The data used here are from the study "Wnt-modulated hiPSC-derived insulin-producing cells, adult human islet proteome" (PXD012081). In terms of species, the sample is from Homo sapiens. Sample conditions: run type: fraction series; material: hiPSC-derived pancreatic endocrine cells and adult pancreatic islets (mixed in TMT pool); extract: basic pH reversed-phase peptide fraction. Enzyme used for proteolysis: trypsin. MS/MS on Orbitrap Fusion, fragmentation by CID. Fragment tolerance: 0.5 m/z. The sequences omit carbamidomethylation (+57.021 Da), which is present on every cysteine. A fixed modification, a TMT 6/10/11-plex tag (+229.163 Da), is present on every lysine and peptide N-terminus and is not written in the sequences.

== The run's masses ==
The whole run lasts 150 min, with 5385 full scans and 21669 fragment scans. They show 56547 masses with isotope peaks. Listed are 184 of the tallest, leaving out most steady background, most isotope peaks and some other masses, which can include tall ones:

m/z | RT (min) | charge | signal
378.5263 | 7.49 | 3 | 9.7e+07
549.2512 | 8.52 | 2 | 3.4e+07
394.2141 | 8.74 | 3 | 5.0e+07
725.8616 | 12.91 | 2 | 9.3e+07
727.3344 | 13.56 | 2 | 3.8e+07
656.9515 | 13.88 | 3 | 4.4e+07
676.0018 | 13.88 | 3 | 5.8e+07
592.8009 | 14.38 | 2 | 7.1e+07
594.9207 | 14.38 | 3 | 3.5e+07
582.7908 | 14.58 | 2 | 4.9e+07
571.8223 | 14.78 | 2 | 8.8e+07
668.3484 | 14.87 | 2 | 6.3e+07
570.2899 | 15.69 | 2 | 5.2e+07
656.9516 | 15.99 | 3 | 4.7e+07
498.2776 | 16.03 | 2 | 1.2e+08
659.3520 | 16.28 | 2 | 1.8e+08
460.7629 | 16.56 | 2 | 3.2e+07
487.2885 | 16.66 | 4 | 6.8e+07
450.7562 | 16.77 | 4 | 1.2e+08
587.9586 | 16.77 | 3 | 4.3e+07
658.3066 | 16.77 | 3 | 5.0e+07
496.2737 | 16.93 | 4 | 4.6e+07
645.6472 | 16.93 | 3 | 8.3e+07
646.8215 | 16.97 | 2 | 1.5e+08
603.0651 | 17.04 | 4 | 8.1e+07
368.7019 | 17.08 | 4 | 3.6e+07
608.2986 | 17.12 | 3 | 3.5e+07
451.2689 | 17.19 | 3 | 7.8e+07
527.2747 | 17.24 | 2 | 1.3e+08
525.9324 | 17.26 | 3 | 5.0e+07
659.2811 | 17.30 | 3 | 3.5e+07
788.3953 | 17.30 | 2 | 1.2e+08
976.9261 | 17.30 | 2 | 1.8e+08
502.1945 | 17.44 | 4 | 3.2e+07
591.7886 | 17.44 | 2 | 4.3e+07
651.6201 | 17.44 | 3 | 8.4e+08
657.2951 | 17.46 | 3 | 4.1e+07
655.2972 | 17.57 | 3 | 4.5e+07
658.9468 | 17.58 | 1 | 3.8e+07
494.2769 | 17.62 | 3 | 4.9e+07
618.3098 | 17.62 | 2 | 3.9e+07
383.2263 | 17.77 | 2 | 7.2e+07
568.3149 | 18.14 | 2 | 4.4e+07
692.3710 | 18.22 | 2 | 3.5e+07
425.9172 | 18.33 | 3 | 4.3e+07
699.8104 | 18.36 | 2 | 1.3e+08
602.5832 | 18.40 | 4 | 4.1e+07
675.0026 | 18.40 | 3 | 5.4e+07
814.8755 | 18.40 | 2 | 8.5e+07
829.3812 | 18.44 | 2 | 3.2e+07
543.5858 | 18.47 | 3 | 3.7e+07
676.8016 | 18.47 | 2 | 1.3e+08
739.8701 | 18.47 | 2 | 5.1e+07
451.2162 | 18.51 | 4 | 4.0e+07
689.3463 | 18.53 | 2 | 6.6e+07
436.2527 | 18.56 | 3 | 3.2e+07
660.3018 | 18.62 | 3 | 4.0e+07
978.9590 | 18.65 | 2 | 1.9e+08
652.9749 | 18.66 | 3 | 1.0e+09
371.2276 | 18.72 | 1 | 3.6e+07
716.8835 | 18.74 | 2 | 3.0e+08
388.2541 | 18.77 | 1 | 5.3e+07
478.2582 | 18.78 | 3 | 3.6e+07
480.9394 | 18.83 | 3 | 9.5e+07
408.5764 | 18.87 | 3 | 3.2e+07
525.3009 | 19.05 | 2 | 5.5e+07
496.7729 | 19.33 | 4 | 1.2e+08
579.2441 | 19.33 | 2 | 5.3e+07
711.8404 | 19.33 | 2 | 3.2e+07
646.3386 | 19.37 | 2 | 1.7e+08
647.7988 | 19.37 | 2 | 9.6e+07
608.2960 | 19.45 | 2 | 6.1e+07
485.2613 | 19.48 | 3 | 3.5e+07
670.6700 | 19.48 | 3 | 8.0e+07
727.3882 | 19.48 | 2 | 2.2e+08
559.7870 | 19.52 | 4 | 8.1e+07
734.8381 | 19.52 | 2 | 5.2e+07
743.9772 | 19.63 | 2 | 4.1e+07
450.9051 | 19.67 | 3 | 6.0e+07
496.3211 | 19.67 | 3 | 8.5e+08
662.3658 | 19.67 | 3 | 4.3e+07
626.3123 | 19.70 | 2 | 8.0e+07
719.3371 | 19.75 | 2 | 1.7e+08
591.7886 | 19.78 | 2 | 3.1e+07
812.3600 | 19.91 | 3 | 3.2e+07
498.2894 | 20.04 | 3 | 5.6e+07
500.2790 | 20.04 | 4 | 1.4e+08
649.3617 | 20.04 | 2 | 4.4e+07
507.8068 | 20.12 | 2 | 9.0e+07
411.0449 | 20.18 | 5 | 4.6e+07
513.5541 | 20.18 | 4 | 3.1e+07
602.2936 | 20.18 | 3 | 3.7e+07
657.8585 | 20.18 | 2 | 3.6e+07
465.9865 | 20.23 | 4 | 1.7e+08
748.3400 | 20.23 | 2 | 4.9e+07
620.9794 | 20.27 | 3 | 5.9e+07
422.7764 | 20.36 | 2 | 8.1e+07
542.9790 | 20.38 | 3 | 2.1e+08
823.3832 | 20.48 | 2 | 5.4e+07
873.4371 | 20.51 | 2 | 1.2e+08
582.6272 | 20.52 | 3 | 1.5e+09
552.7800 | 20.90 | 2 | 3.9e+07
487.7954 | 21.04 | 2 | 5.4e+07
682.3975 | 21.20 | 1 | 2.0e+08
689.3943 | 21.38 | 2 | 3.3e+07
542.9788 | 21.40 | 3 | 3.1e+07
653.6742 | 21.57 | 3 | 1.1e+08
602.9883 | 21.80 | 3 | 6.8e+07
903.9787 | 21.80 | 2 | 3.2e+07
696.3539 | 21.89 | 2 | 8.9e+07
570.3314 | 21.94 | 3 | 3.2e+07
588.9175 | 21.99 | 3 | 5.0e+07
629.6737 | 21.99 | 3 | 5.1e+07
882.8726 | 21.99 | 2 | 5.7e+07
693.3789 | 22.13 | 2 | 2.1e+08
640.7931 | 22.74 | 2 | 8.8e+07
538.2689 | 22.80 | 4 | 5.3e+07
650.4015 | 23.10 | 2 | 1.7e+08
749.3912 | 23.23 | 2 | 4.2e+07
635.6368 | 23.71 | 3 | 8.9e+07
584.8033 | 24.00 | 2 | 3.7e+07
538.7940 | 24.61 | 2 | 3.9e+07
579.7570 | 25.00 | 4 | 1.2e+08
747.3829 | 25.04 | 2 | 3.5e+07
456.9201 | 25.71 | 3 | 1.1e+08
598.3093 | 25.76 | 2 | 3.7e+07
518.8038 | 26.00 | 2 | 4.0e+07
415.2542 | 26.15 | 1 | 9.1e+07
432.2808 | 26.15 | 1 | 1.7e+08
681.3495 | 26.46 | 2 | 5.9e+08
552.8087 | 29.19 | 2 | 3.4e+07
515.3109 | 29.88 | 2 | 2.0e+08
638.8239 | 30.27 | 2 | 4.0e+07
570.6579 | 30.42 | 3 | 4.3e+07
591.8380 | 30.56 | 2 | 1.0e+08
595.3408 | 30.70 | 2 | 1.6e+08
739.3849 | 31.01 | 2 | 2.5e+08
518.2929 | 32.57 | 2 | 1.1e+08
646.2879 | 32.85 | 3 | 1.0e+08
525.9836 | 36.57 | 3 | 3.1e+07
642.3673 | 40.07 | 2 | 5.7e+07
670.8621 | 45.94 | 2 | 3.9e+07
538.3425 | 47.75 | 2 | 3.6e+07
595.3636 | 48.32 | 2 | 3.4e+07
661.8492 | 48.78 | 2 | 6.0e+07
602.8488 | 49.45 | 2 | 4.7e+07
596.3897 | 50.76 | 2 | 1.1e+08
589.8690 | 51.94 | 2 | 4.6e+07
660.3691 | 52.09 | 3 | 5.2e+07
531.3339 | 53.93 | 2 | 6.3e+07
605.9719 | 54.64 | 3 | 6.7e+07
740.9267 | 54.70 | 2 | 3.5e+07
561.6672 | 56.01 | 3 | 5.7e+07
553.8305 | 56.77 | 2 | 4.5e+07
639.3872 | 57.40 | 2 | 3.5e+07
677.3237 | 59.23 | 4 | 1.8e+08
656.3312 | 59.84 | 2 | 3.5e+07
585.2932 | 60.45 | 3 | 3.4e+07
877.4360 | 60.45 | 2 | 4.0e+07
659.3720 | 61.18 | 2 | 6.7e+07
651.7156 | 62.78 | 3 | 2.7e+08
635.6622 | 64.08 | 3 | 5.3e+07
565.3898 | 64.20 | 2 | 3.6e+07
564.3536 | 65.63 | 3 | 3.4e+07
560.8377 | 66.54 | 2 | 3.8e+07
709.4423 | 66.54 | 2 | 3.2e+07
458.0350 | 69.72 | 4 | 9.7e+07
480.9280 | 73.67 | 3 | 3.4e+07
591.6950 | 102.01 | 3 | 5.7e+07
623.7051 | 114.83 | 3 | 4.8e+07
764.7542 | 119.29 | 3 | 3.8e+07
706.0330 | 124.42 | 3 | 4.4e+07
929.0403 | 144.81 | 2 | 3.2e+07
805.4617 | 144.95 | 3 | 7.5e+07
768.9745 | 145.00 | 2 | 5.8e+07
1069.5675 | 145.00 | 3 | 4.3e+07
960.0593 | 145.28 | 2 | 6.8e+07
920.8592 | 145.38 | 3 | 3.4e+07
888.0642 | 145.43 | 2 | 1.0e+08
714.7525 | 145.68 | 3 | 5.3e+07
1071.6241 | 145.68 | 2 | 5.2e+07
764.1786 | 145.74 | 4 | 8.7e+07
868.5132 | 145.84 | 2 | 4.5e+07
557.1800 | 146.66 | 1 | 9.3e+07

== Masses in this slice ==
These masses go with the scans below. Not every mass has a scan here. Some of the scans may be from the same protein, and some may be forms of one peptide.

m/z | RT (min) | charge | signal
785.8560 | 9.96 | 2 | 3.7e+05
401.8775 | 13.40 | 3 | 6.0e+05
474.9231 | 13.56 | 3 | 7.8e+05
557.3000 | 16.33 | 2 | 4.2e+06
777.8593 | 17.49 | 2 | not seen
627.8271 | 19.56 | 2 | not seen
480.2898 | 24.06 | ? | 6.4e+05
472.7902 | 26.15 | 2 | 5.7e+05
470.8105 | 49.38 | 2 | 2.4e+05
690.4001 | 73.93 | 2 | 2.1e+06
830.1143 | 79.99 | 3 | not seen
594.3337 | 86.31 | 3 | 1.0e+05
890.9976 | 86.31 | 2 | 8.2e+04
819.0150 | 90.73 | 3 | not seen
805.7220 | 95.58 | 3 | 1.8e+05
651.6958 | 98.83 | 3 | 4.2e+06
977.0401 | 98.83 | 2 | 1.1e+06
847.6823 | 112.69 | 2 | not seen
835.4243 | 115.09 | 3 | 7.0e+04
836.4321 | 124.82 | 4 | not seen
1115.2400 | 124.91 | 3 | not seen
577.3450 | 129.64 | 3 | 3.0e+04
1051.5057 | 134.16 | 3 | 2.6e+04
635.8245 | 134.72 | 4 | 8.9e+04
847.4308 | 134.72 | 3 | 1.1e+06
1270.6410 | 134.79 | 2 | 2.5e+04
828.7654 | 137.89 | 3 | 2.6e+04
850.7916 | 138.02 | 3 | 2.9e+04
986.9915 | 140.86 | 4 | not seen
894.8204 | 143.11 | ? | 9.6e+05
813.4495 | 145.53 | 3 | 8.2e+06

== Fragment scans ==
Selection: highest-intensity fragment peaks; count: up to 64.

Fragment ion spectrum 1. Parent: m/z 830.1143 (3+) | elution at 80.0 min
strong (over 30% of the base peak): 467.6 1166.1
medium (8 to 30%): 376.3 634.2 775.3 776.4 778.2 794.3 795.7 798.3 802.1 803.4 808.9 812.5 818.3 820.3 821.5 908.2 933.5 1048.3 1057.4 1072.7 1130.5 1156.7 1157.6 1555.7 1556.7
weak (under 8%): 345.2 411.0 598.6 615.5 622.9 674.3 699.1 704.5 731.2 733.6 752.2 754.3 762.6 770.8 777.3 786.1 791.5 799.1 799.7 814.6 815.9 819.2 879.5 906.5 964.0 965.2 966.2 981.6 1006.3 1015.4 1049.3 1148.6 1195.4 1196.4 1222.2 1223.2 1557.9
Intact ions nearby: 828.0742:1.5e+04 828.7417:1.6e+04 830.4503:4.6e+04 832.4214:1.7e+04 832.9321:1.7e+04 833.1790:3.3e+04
Candidates:
1. DNSQGAYQEAFDISKK	99%
Source protein: 14-3-3 protein theta (YWHAQ, P27348)
Identified fragments:
y1: 376.3
y3: 820.3
y4: 933.5
y4^2: 467.6
y6: 1195.4
y7^2: 634.2
y9^2: 762.6
y11^2: 879.5
y12^2: 908.2
y14^2: 1015.4
y15^2: 1072.7
b1: 345.2
b4: 674.3
b5: 731.2
b6: 802.1
b7: 965.2
b9: 1222.2
b12: 1555.7
b12^2: 778.2
b15^2: 1057.4
y3-NH3: 803.4
b7 isotope: 966.2
b12 isotope: 1556.7

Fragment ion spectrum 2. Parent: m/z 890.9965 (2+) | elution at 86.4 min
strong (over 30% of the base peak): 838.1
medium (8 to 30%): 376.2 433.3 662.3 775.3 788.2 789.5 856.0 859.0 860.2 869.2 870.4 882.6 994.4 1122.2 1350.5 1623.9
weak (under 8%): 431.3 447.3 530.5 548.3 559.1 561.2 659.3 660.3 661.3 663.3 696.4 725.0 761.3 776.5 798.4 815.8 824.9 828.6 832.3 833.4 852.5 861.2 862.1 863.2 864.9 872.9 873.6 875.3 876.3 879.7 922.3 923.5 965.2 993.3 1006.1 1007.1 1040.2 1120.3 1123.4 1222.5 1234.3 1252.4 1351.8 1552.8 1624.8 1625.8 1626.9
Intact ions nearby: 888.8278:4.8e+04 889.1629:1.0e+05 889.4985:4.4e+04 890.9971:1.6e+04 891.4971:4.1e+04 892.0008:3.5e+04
Candidates:
1. SNVEEAFINTAK	99%
Source protein: Ras-related protein Rab-2A (RAB2A, P61019)
Identified fragments:
y1: 376.2
y2: 447.3
y3: 548.3
y4: 662.3
y5: 775.3
y6: 922.3
y7: 993.3
y8: 1122.2
y10: 1350.5
b2: 431.3
b4: 659.3
b5: 788.2
y8 isotope: 1123.4

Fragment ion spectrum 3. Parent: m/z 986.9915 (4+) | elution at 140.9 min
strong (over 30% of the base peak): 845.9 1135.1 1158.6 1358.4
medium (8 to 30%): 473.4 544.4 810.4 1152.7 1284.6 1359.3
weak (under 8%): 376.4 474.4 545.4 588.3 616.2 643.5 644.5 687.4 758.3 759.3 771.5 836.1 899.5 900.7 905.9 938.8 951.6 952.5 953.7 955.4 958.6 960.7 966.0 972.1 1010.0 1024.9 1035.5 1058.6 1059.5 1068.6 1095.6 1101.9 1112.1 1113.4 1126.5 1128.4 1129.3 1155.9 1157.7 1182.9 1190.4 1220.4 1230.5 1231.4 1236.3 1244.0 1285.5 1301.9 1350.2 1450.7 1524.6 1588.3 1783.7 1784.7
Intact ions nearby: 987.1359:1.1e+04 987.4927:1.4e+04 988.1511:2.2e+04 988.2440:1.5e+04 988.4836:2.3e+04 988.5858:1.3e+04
Candidates:
1. DAPWTASSSEKAPDM[+15.9949]SSSEEFPSFGAQVAPK	99%
Source protein: Vigilin (HDLBP, Q00341)
Identified fragments:
y1: 376.4
y2: 473.4
y3: 544.4
y4: 643.5
y5: 771.5
y7: 899.5
b7: 958.6
b11^2: 810.4
b12^2: 845.9
b14^2: 951.6
b16^2: 1068.6
b17^2: 1112.1
b20^2: 1284.6
b21^2: 1358.4
y2 isotope: 474.4
y3 isotope: 545.4
y4 isotope: 644.5

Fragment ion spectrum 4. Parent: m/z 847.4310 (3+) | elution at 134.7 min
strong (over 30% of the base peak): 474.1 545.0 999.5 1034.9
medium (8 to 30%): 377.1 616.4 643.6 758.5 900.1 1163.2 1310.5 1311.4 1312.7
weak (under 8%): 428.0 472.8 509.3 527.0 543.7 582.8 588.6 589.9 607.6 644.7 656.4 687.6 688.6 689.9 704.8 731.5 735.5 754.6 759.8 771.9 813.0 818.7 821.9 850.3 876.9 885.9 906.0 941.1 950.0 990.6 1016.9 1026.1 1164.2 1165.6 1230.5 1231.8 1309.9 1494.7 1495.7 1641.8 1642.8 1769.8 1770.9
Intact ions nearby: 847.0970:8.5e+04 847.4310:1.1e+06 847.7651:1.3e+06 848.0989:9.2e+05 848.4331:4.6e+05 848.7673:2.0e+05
Candidates:
1. APDMSSSEEFPSFGAQVAPK	99%
Source protein: Vigilin (HDLBP, Q00341)
Identified fragments:
y4: 643.6
y5: 771.9
b15^2: 885.9
b18^2 or b8: 1034.9

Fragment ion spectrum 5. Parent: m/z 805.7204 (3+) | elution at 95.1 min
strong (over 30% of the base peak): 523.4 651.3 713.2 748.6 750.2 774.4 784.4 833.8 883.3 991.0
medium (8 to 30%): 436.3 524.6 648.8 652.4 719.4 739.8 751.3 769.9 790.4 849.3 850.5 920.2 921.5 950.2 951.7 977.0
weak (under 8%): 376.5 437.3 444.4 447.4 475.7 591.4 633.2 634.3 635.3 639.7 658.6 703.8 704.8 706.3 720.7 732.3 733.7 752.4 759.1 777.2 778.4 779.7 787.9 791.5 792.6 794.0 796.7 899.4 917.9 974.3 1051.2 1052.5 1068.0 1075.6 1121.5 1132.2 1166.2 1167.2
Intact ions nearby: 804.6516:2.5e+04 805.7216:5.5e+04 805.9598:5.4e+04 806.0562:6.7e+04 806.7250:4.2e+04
Candidates:
1. TLFQACTDEEAAVVQSCTR	99%
Source protein: Dynein axonemal assembly factor 5 (DNAAF5, Q86Y56)
Identified fragments:
y3: 436.3
y4: 523.4
y5: 651.3
y6: 750.2
y7: 849.3
y8: 920.2
b2: 444.4
b3: 591.4
b4: 719.4
b5: 790.4
b6: 950.2
b9^2: 648.8
b10^2: 713.2
b11^2: 748.6
b13^2: 833.8
b14^2: 883.3
b16^2: 991.0
y5-H2O: 633.2
y6-H2O: 732.3
b11-H2O^2 or b11-NH3^2: 739.8
y3 isotope: 437.3
y5 isotope: 652.4
y6 isotope: 751.3
b5 isotope: 791.5

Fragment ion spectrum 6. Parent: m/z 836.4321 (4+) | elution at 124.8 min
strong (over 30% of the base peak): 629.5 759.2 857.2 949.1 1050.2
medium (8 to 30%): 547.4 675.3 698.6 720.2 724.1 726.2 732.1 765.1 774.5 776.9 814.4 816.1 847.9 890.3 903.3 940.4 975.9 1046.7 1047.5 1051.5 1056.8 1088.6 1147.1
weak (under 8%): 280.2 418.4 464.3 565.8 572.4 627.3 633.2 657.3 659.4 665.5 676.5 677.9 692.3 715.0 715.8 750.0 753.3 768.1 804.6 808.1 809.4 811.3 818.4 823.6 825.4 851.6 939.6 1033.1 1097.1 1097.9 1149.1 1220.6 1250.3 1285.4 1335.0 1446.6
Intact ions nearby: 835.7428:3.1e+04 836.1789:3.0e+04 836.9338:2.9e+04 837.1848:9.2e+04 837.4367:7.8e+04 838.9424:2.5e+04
Candidates:
1. VKDINDNPPTCPSPVTVFEVQENER	99%
Source protein: Cadherin-17 (CDH17, Q12864)
Identified fragments:
y3: 418.4
y4: 547.4
y5: 675.3
y6: 774.5
y7: 903.3
y8: 1050.2
y12: 1446.6
y12^2: 724.1
y14^2: 816.1
b6^2: 572.4
b7^2: 629.5
b8^2: 677.9
b10^2: 776.9
b11^2: 857.2
b13^2: 949.1
b16^2: 1097.9
b17^2: 1147.1
b19^2: 1285.4
b20^2: 1335.0
y5-H2O: 657.3
y12-H2O^2: 715.0
y20-H2O^2: 1149.1
b16-H2O^2: 1088.6
b13-H2O^2 or b13-NH3^2: 940.4
y5 isotope: 676.5

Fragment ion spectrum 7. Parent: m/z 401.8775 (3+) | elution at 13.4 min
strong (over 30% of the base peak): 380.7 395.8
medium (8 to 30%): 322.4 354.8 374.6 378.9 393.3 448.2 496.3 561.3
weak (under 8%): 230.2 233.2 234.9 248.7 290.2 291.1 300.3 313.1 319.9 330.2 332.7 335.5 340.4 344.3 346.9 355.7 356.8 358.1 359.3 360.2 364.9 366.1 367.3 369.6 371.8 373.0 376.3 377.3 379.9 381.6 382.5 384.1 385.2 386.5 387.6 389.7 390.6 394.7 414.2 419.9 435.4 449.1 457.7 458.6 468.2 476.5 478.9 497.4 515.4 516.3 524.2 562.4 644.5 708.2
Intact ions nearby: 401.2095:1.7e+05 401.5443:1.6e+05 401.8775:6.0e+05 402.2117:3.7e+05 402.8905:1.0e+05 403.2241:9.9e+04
Candidates:
1. EHM[+15.9949]ILCR	99%
Source protein: Glutathione S-transferase C-terminal domain-containing protein (GSTCD, Q8NEC7)
Identified fragments:
y3: 448.2
y4: 561.3
y5^2: 354.8
b1: 359.3
b2: 496.3
b2^2: 248.7
b3^2: 322.4
b4^2: 378.9
p-H2O^3: 395.8
y3 isotope: 449.1
b2 isotope: 497.4
y4 isotope: 562.4

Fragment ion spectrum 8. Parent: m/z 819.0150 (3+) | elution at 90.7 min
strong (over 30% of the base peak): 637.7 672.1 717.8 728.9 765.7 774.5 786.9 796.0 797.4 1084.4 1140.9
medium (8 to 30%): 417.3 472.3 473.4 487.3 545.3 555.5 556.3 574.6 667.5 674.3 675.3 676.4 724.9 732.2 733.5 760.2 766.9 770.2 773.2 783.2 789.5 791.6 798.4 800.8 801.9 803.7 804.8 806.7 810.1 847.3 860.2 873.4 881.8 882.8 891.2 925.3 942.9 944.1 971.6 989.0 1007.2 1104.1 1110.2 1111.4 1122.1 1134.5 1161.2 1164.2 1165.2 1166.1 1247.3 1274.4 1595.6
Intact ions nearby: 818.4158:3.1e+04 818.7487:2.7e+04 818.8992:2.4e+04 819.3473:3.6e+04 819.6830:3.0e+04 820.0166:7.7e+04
Candidates:
1. AWSTGDCDN[+0.9840]GGDEWEQEIR	95%
Source protein: Serine/threonine-protein phosphatase CPPED1 (CPPED1, Q9BRF8)
Identified fragments:
y3: 417.3
y4: 545.3
y5: 674.3
y6: 860.2
y13^2: 804.8
b2: 487.3
b6: 847.3
b13: 1595.6
b17^2: 1084.4
b18^2: 1140.9
y7-H2O: 971.6
y13-H2O^2: 796.0
b13-H2O^2: 789.5
y11^2 or b11-H2O^2: 667.5
y12^2 or b12-H2O^2: 724.9
y15^2 or b14^2: 891.2

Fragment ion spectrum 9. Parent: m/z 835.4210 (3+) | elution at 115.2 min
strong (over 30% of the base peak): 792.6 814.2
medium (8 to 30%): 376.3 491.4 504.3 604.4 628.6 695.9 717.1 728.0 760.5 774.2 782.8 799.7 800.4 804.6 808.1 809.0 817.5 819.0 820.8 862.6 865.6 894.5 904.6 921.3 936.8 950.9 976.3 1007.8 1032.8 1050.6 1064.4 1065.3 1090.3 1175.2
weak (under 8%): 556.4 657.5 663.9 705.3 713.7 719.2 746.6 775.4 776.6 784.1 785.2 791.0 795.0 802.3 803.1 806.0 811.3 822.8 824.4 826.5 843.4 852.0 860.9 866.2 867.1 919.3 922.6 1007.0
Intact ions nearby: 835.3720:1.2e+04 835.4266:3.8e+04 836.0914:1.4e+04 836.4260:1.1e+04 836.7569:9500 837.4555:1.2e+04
Candidates:
1. DRYMSPM[+15.9949]EAQEFGILDK	50%
2. DRYM[+15.9949]SPMEAQEFGILDK	50%
The peaks do not settle the modification site.
Source protein: ATP-dependent Clp protease proteolytic subunit, mitochondrial (CLPP, Q16740)
Identified fragments for the first candidate:
y1: 376.3
y2: 491.4
y3: 604.4
y4: 717.1
y5: 774.2
y7: 1050.6
b8^2: 628.6
b9^2: 663.9
b10^2: 728.0
b11^2: 792.6
b13^2: 894.5
b14^2: 950.9
b15^2: 1007.8
b16^2: 1065.3
y6 or y14^2: 921.3
y5 isotope: 775.4

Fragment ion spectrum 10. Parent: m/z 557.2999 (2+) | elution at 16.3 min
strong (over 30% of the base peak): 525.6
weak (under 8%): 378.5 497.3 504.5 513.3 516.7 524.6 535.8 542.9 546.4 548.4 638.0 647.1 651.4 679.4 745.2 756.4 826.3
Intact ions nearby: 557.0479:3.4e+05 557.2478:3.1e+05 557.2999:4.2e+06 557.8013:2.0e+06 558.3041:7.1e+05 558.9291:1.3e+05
Candidates:
1. QTGYM[+15.9949]LR	90%
Source protein: BOS complex subunit NOMO1 (NOMO1, Q15155) (or a close relative)
Identified fragments:
p-H2O^2: 548.4

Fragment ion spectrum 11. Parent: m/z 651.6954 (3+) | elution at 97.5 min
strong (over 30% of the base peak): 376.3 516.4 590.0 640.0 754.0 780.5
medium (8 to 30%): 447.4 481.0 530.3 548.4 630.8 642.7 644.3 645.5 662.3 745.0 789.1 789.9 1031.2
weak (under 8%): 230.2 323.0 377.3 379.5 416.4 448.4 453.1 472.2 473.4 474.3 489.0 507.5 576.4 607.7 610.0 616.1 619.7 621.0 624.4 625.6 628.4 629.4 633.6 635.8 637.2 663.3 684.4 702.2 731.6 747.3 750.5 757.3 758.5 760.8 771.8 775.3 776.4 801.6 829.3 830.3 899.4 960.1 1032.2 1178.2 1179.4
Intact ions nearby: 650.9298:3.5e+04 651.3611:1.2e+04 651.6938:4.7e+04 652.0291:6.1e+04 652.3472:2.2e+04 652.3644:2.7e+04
Relative to scan 2, this peptide measures about 172.09 Da heavier. The peaks in common include scan 2's y1, y2, y3, y4 and y5.
Candidates:
1. TASNVEEAFINTAK	99%
Source protein: Ras-related protein Rab-2A (RAB2A, P61019)
Identified fragments:
y1: 376.3
y2: 447.4
y3: 548.4
y4: 662.3
y5: 775.3
b7^2: 481.0
b8^2: 516.4
b9^2: 590.0
b12^2: 754.0
b13^2: 789.1
y3-H2O: 530.3
y4-H2O: 644.3
b5-H2O: 684.4
b12-H2O^2: 745.0
b13-H2O^2: 780.5
y1 isotope: 377.3
y2 isotope: 448.4
y4-H2O isotope: 645.5
y4 isotope: 663.3

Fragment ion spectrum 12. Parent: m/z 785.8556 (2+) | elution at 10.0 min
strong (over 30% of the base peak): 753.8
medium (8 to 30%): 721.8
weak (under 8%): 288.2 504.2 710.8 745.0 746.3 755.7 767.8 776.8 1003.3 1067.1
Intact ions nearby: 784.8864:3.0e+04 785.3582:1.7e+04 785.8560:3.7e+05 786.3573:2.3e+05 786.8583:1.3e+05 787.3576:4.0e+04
Candidates:
1. NEM[+15.9949]QGM[+15.9949]DSELR	60%
2. something else	40%
Source protein: Endoribonuclease Dicer (DICER1, Q9UPY3), if the peptide is right
Identified fragments:
y2: 288.2
y4: 504.2
p-H2O^2: 776.8

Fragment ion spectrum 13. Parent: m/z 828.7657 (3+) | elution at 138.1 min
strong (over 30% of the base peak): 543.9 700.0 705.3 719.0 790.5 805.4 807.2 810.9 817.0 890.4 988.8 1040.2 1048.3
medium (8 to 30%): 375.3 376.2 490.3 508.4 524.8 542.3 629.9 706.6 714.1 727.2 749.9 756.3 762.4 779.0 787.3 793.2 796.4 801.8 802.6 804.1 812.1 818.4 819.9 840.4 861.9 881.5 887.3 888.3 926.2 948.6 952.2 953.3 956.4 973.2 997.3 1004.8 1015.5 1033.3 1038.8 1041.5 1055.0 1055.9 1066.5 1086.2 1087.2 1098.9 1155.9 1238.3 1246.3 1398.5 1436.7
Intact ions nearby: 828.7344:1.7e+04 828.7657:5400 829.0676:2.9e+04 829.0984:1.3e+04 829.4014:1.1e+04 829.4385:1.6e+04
Candidates: no peptide assigned

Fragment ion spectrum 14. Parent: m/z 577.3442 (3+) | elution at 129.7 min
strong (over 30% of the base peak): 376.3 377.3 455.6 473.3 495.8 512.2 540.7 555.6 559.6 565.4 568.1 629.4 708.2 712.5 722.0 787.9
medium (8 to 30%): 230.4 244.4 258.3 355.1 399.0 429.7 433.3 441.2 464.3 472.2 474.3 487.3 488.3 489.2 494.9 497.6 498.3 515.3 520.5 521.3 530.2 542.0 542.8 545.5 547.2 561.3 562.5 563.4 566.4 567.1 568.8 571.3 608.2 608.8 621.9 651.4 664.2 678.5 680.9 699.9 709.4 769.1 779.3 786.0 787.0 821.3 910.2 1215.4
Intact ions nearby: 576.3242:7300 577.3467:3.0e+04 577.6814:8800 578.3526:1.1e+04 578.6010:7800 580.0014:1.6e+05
Candidates:
1. REPPSLLGYLSLR	99%
Source protein: Zinc finger protein 219 (ZNF219, Q9P2Y4)
Identified fragments:
y5: 651.4
y6: 708.2
y7: 821.3
y10^2: 559.6
y11^2: 608.2
b2: 515.3
b2^2: 258.3
b5^2: 399.0
b6^2: 455.6
b7^2: 512.2
b8^2: 540.7
b9^2: 621.9
b10^2: 678.5
b11^2: 722.0
b2-NH3: 498.3
a2: 487.3
y6^2 or b4^2: 355.1
p-H2O^3: 571.3

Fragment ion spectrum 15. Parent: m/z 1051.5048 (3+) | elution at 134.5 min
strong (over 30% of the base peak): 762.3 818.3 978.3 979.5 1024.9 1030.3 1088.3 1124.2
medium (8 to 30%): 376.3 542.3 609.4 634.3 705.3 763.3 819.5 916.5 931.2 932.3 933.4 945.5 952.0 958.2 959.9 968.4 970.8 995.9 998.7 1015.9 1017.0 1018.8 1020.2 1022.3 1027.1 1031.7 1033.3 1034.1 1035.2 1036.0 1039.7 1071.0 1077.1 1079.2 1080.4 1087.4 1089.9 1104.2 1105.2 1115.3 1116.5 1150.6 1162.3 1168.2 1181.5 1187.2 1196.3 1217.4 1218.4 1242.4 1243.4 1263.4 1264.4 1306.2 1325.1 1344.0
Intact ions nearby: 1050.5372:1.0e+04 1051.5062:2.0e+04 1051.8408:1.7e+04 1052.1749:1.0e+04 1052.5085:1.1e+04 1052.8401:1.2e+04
Candidates:
1. QALYLCPSTCSDYM[+15.9949]LGDGIQEEK	99%
Source protein: Ubiquitin carboxyl-terminal hydrolase 48 (USP48, Q86UV5)
Identified fragments:
y3: 634.3
y4: 762.3
y6: 932.3
y9: 1217.4
y9^2: 609.4
y14^2: 945.5
y15^2: 995.9
y17^2: 1088.3
y20^2: 1306.2
b3: 542.3
b4: 705.3
b5: 818.3
b6: 978.3
b14^2: 968.4
b15^2: 1024.9
b15-H2O^2: 1015.9
y7-NH3 or y16-H2O^2: 1030.3
y4 isotope: 763.3
b5 isotope: 819.5
y6 isotope: 933.4
y9 isotope: 1218.4

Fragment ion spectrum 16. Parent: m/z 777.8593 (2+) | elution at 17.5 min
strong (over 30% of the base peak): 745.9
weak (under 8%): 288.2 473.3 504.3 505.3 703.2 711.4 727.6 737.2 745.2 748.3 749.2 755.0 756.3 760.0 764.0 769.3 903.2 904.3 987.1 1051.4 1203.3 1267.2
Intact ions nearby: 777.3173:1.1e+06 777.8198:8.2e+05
Candidates:
1. NEM[+15.9949]QGMDSELR	75%
2. NEMQGM[+15.9949]DSELR	10%
The peaks do not settle the modification site.
Source protein: Endoribonuclease Dicer (DICER1, Q9UPY3)
Identified fragments for the first candidate:
y2: 288.2
y4: 504.3
b2: 473.3
b4: 748.3
b7: 1051.4
y4 isotope: 505.3

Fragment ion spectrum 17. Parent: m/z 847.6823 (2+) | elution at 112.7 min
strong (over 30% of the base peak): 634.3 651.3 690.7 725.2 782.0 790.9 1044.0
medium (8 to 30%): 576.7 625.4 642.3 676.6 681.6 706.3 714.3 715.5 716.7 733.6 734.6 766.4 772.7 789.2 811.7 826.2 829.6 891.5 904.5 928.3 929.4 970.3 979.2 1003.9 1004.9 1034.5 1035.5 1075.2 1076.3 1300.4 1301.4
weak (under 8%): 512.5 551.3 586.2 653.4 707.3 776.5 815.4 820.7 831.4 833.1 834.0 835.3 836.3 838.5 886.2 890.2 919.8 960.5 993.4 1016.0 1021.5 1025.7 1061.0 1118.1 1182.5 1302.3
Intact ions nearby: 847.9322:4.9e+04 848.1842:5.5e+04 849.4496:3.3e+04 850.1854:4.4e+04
Candidates: no reliable match

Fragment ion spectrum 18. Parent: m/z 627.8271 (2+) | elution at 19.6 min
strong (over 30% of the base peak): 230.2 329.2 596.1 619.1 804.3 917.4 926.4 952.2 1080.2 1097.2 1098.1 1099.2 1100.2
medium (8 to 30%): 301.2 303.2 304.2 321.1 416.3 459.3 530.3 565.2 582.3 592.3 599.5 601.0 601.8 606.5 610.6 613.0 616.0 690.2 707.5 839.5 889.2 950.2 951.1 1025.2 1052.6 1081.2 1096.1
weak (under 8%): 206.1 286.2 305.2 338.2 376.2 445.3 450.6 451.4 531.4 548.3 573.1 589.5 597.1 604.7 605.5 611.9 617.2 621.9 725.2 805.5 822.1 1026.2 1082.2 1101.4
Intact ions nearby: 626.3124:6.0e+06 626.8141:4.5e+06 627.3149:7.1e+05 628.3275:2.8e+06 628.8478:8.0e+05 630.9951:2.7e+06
Candidates:
1. VSNCNLYR	99%
Source protein: Endoribonuclease Dicer (DICER1, Q9UPY3)
Identified fragments:
y2: 338.2
y3: 451.4
y4: 565.2
y5: 725.2
y6: 839.5
y7: 926.4
b1: 329.2
b2: 416.3
b3: 530.3
b4: 690.2
b5: 804.3
b6: 917.4
y2-NH3: 321.1
y4-NH3: 548.3
a1: 301.2
p-H2O^2: 619.1
b3 isotope: 531.4

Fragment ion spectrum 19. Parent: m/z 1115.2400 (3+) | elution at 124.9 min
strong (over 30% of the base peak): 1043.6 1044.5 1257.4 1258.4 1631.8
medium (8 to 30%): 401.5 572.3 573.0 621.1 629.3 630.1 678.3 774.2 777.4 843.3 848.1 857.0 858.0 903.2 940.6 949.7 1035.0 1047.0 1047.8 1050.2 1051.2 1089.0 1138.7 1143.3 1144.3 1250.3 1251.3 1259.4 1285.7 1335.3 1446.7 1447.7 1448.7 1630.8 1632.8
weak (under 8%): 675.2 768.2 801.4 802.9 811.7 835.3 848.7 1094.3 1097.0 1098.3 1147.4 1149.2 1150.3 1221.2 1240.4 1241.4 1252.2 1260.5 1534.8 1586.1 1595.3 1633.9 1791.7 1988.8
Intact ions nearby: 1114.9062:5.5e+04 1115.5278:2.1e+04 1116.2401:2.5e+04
Against scan 6, this peptide measures about 1.00 Da heavier. Recurring here: that scan's b16^2, b17^2, b19^2, b20^2, y6, y7, y8 and y12.
Candidates:
1. VKDINDN[+0.9840]PPTCPSPVTVFEVQENER	70%
2. VKDIN[+0.9840]DNPPTCPSPVTVFEVQENER	20%
Source protein: Cadherin-17 (CDH17, Q12864)
Identified fragments for the first candidate:
y6: 774.2
y7: 903.2
y8: 1050.2
y9: 1149.2
y10: 1250.3
y12: 1446.7
y17: 1988.8
y18^2: 1043.6
b3: 801.4
b3^2: 401.5
b6: 1143.3
b6^2: 572.3
b7: 1258.4
b7^2: 630.1
b8^2: 678.3
b10^2: 777.4
b13^2: 949.7
b16^2: 1098.3
b17^2: 1147.4
b18^2: 1221.2
b19^2: 1285.7
b20^2: 1335.3
b7-H2O: 1240.4
b16-H2O^2: 1089.0
b17-H2O^2: 1138.7
b13-H2O^2 or b13-NH3^2: 940.6
b7 isotope: 1259.4

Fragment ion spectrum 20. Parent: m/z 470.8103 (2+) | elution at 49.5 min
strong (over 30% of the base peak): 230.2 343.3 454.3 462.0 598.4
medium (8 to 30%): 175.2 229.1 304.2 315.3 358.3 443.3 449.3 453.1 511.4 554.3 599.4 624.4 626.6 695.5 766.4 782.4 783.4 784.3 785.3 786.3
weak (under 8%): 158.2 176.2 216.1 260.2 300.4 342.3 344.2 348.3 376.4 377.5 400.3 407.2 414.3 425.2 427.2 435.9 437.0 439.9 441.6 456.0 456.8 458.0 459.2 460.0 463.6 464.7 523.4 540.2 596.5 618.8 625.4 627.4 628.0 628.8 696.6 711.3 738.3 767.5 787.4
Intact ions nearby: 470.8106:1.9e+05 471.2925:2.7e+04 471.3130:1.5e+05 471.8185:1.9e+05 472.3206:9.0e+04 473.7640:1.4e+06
Candidates:
1. LPALAAR	75%
2. something else	25%
Source protein: Dynein axonemal assembly factor 5 (DNAAF5, Q86Y56) (or a close relative), if the peptide is right
Identified fragments:
y1: 175.2
y6: 598.4
b1: 343.3
b3: 511.4
b4: 624.4
b5: 695.5
b6: 766.4
y2-NH3: 229.1
a1: 315.3
p-H2O^2: 462.0
y6 isotope: 599.4
b4 isotope: 625.4
b5 isotope: 696.6
b6 isotope: 767.5

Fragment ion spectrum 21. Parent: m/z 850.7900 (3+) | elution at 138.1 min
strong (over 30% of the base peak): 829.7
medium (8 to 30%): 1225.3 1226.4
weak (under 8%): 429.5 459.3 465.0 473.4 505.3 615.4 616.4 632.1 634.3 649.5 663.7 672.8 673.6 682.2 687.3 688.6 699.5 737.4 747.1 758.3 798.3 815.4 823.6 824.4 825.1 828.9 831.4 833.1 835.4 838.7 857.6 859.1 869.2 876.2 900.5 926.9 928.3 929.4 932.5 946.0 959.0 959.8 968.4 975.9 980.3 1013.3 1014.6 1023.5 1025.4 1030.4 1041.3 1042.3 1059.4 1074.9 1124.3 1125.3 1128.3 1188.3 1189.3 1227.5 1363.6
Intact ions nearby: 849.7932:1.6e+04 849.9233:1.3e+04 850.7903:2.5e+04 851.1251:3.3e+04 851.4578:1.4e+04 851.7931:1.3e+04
Candidates:
1. NDLDAVALM[+15.9949]HPDGSAVVVVLNR	99%
Source protein: Lysosomal acid glucosylceramidase (GBA1, P04062)
Identified fragments:
y7: 798.3
y12: 1225.3
b4: 687.3
b5: 758.3
b7: 928.3
b8: 1041.3
b17^2: 975.9
b18^2: 1025.4
b19^2: 1074.9
b7 isotope: 929.4
b8 isotope: 1042.3
y12 isotope: 1226.4

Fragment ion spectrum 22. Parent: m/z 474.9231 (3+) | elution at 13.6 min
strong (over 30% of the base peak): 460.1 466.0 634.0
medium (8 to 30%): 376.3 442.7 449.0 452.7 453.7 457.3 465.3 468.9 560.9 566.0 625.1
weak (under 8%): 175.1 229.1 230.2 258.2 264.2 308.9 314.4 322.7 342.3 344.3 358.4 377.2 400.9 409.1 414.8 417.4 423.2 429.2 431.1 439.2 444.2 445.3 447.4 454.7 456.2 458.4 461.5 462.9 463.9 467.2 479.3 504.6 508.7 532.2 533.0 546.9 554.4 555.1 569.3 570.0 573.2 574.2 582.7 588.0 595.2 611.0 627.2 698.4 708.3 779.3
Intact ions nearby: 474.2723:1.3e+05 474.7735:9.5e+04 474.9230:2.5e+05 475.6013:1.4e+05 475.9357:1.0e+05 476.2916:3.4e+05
Candidates:
1. EREALEYQR	99%
Source protein: SWI/SNF complex subunit SMARCC2 (SMARCC2, Q8TAQ2)
Identified fragments:
y1: 175.1
y3: 466.0
y4: 595.2
y5: 708.3
y6: 779.3
b7^2: 560.9
b8^2: 625.1
p-H2O^3: 468.9

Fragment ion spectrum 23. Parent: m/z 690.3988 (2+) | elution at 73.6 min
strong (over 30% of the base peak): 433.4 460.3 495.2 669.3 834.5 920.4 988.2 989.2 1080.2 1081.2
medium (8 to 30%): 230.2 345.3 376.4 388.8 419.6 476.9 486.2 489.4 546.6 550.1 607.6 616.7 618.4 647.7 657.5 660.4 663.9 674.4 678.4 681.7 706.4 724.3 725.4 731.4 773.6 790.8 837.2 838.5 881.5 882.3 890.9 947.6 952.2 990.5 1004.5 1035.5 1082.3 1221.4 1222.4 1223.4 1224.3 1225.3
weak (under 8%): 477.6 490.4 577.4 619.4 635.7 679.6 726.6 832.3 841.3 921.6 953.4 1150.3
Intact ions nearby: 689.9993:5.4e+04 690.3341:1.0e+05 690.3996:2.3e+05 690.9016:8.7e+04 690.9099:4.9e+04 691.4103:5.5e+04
Candidates:
1. DDFVQIGK	99%
Source protein: Nuclear pore membrane glycoprotein 210 (NUP210, Q8TEM1)
Identified fragments:
y1: 376.4
y2: 433.4
y3: 546.6
y4: 674.4
y5: 773.6
y6: 920.4
y7: 1035.5
b1: 345.3
b2: 460.3
b3: 607.6
b4: 706.4
b5: 834.5
b6: 947.6
b7: 1004.5
y4-NH3: 657.5
p-H2O^2: 681.7
y6 isotope: 921.6

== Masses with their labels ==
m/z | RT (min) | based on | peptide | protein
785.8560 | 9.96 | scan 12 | NEM[+15.9949]QGM[+15.9949]DSELR (uncertain) | DICER1, if the peptide is right
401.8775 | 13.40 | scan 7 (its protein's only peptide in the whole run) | EHM[+15.9949]ILCR | GSTCD (rests on one peptide)
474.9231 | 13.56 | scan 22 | EREALEYQR | SMARCC2
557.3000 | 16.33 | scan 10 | QTGYM[+15.9949]LR | NOMO1 (or a close relative)
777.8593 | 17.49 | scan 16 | NEM[+15.9949]QGMDSELR (site uncertain) | DICER1
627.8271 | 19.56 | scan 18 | VSNCNLYR | DICER1
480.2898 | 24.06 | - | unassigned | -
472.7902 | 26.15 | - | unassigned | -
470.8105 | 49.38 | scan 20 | LPALAAR (uncertain) | DNAAF5 (or a close relative), if the peptide is right
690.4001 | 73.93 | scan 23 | DDFVQIGK | NUP210
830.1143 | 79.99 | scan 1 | DNSQGAYQEAFDISKK | YWHAQ
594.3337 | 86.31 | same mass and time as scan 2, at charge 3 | SNVEEAFINTAK | RAB2A
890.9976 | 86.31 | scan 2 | SNVEEAFINTAK | RAB2A
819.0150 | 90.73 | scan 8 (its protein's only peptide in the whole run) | AWSTGDCDN[+0.9840]GGDEWEQEIR | CPPED1 (rests on one peptide)
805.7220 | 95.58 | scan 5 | TLFQACTDEEAAVVQSCTR | DNAAF5
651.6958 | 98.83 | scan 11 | TASNVEEAFINTAK | RAB2A
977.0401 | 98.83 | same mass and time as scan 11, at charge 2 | TASNVEEAFINTAK | RAB2A
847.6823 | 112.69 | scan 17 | unassigned | -
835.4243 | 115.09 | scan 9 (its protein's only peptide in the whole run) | DRYMSPM[+15.9949]EAQEFGILDK (site uncertain) | CLPP (rests on one peptide)
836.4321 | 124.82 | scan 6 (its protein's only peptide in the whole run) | VKDINDNPPTCPSPVTVFEVQENER | CDH17 (rests on one peptide)
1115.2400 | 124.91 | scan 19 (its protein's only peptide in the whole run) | VKDINDN[+0.9840]PPTCPSPVTVFEVQENER (uncertain) | CDH17 (rests on one peptide)
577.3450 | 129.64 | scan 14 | REPPSLLGYLSLR | ZNF219
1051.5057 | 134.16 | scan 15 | QALYLCPSTCSDYM[+15.9949]LGDGIQEEK | USP48
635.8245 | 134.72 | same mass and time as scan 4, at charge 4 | APDMSSSEEFPSFGAQVAPK | HDLBP
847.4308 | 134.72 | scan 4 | APDMSSSEEFPSFGAQVAPK | HDLBP
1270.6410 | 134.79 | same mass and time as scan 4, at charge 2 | APDMSSSEEFPSFGAQVAPK | HDLBP
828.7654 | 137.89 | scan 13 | unassigned | -
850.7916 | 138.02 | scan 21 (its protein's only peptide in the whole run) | NDLDAVALM[+15.9949]HPDGSAVVVVLNR | GBA1 (rests on one peptide)
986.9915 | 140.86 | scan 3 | DAPWTASSSEKAPDM[+15.9949]SSSEEFPSFGAQVAPK | HDLBP
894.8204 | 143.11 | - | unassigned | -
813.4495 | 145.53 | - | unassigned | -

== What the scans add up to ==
- Scans 2 and 11: 2 peptides of Ras-related protein Rab-2A (RAB2A, P61019). These scans cover residues 152-165 of its 212 residues.
- Scans 3 and 4: 2 peptides of Vigilin (HDLBP, Q00341). These scans cover residues 1230-1260 of its 1268 residues.
- Scans 16 and 18: 2 peptides of Endoribonuclease Dicer (DICER1, Q9UPY3). These scans cover residues 1351-1358 and 1780-1790 of its 1922 residues. Scan 12 may belong here too.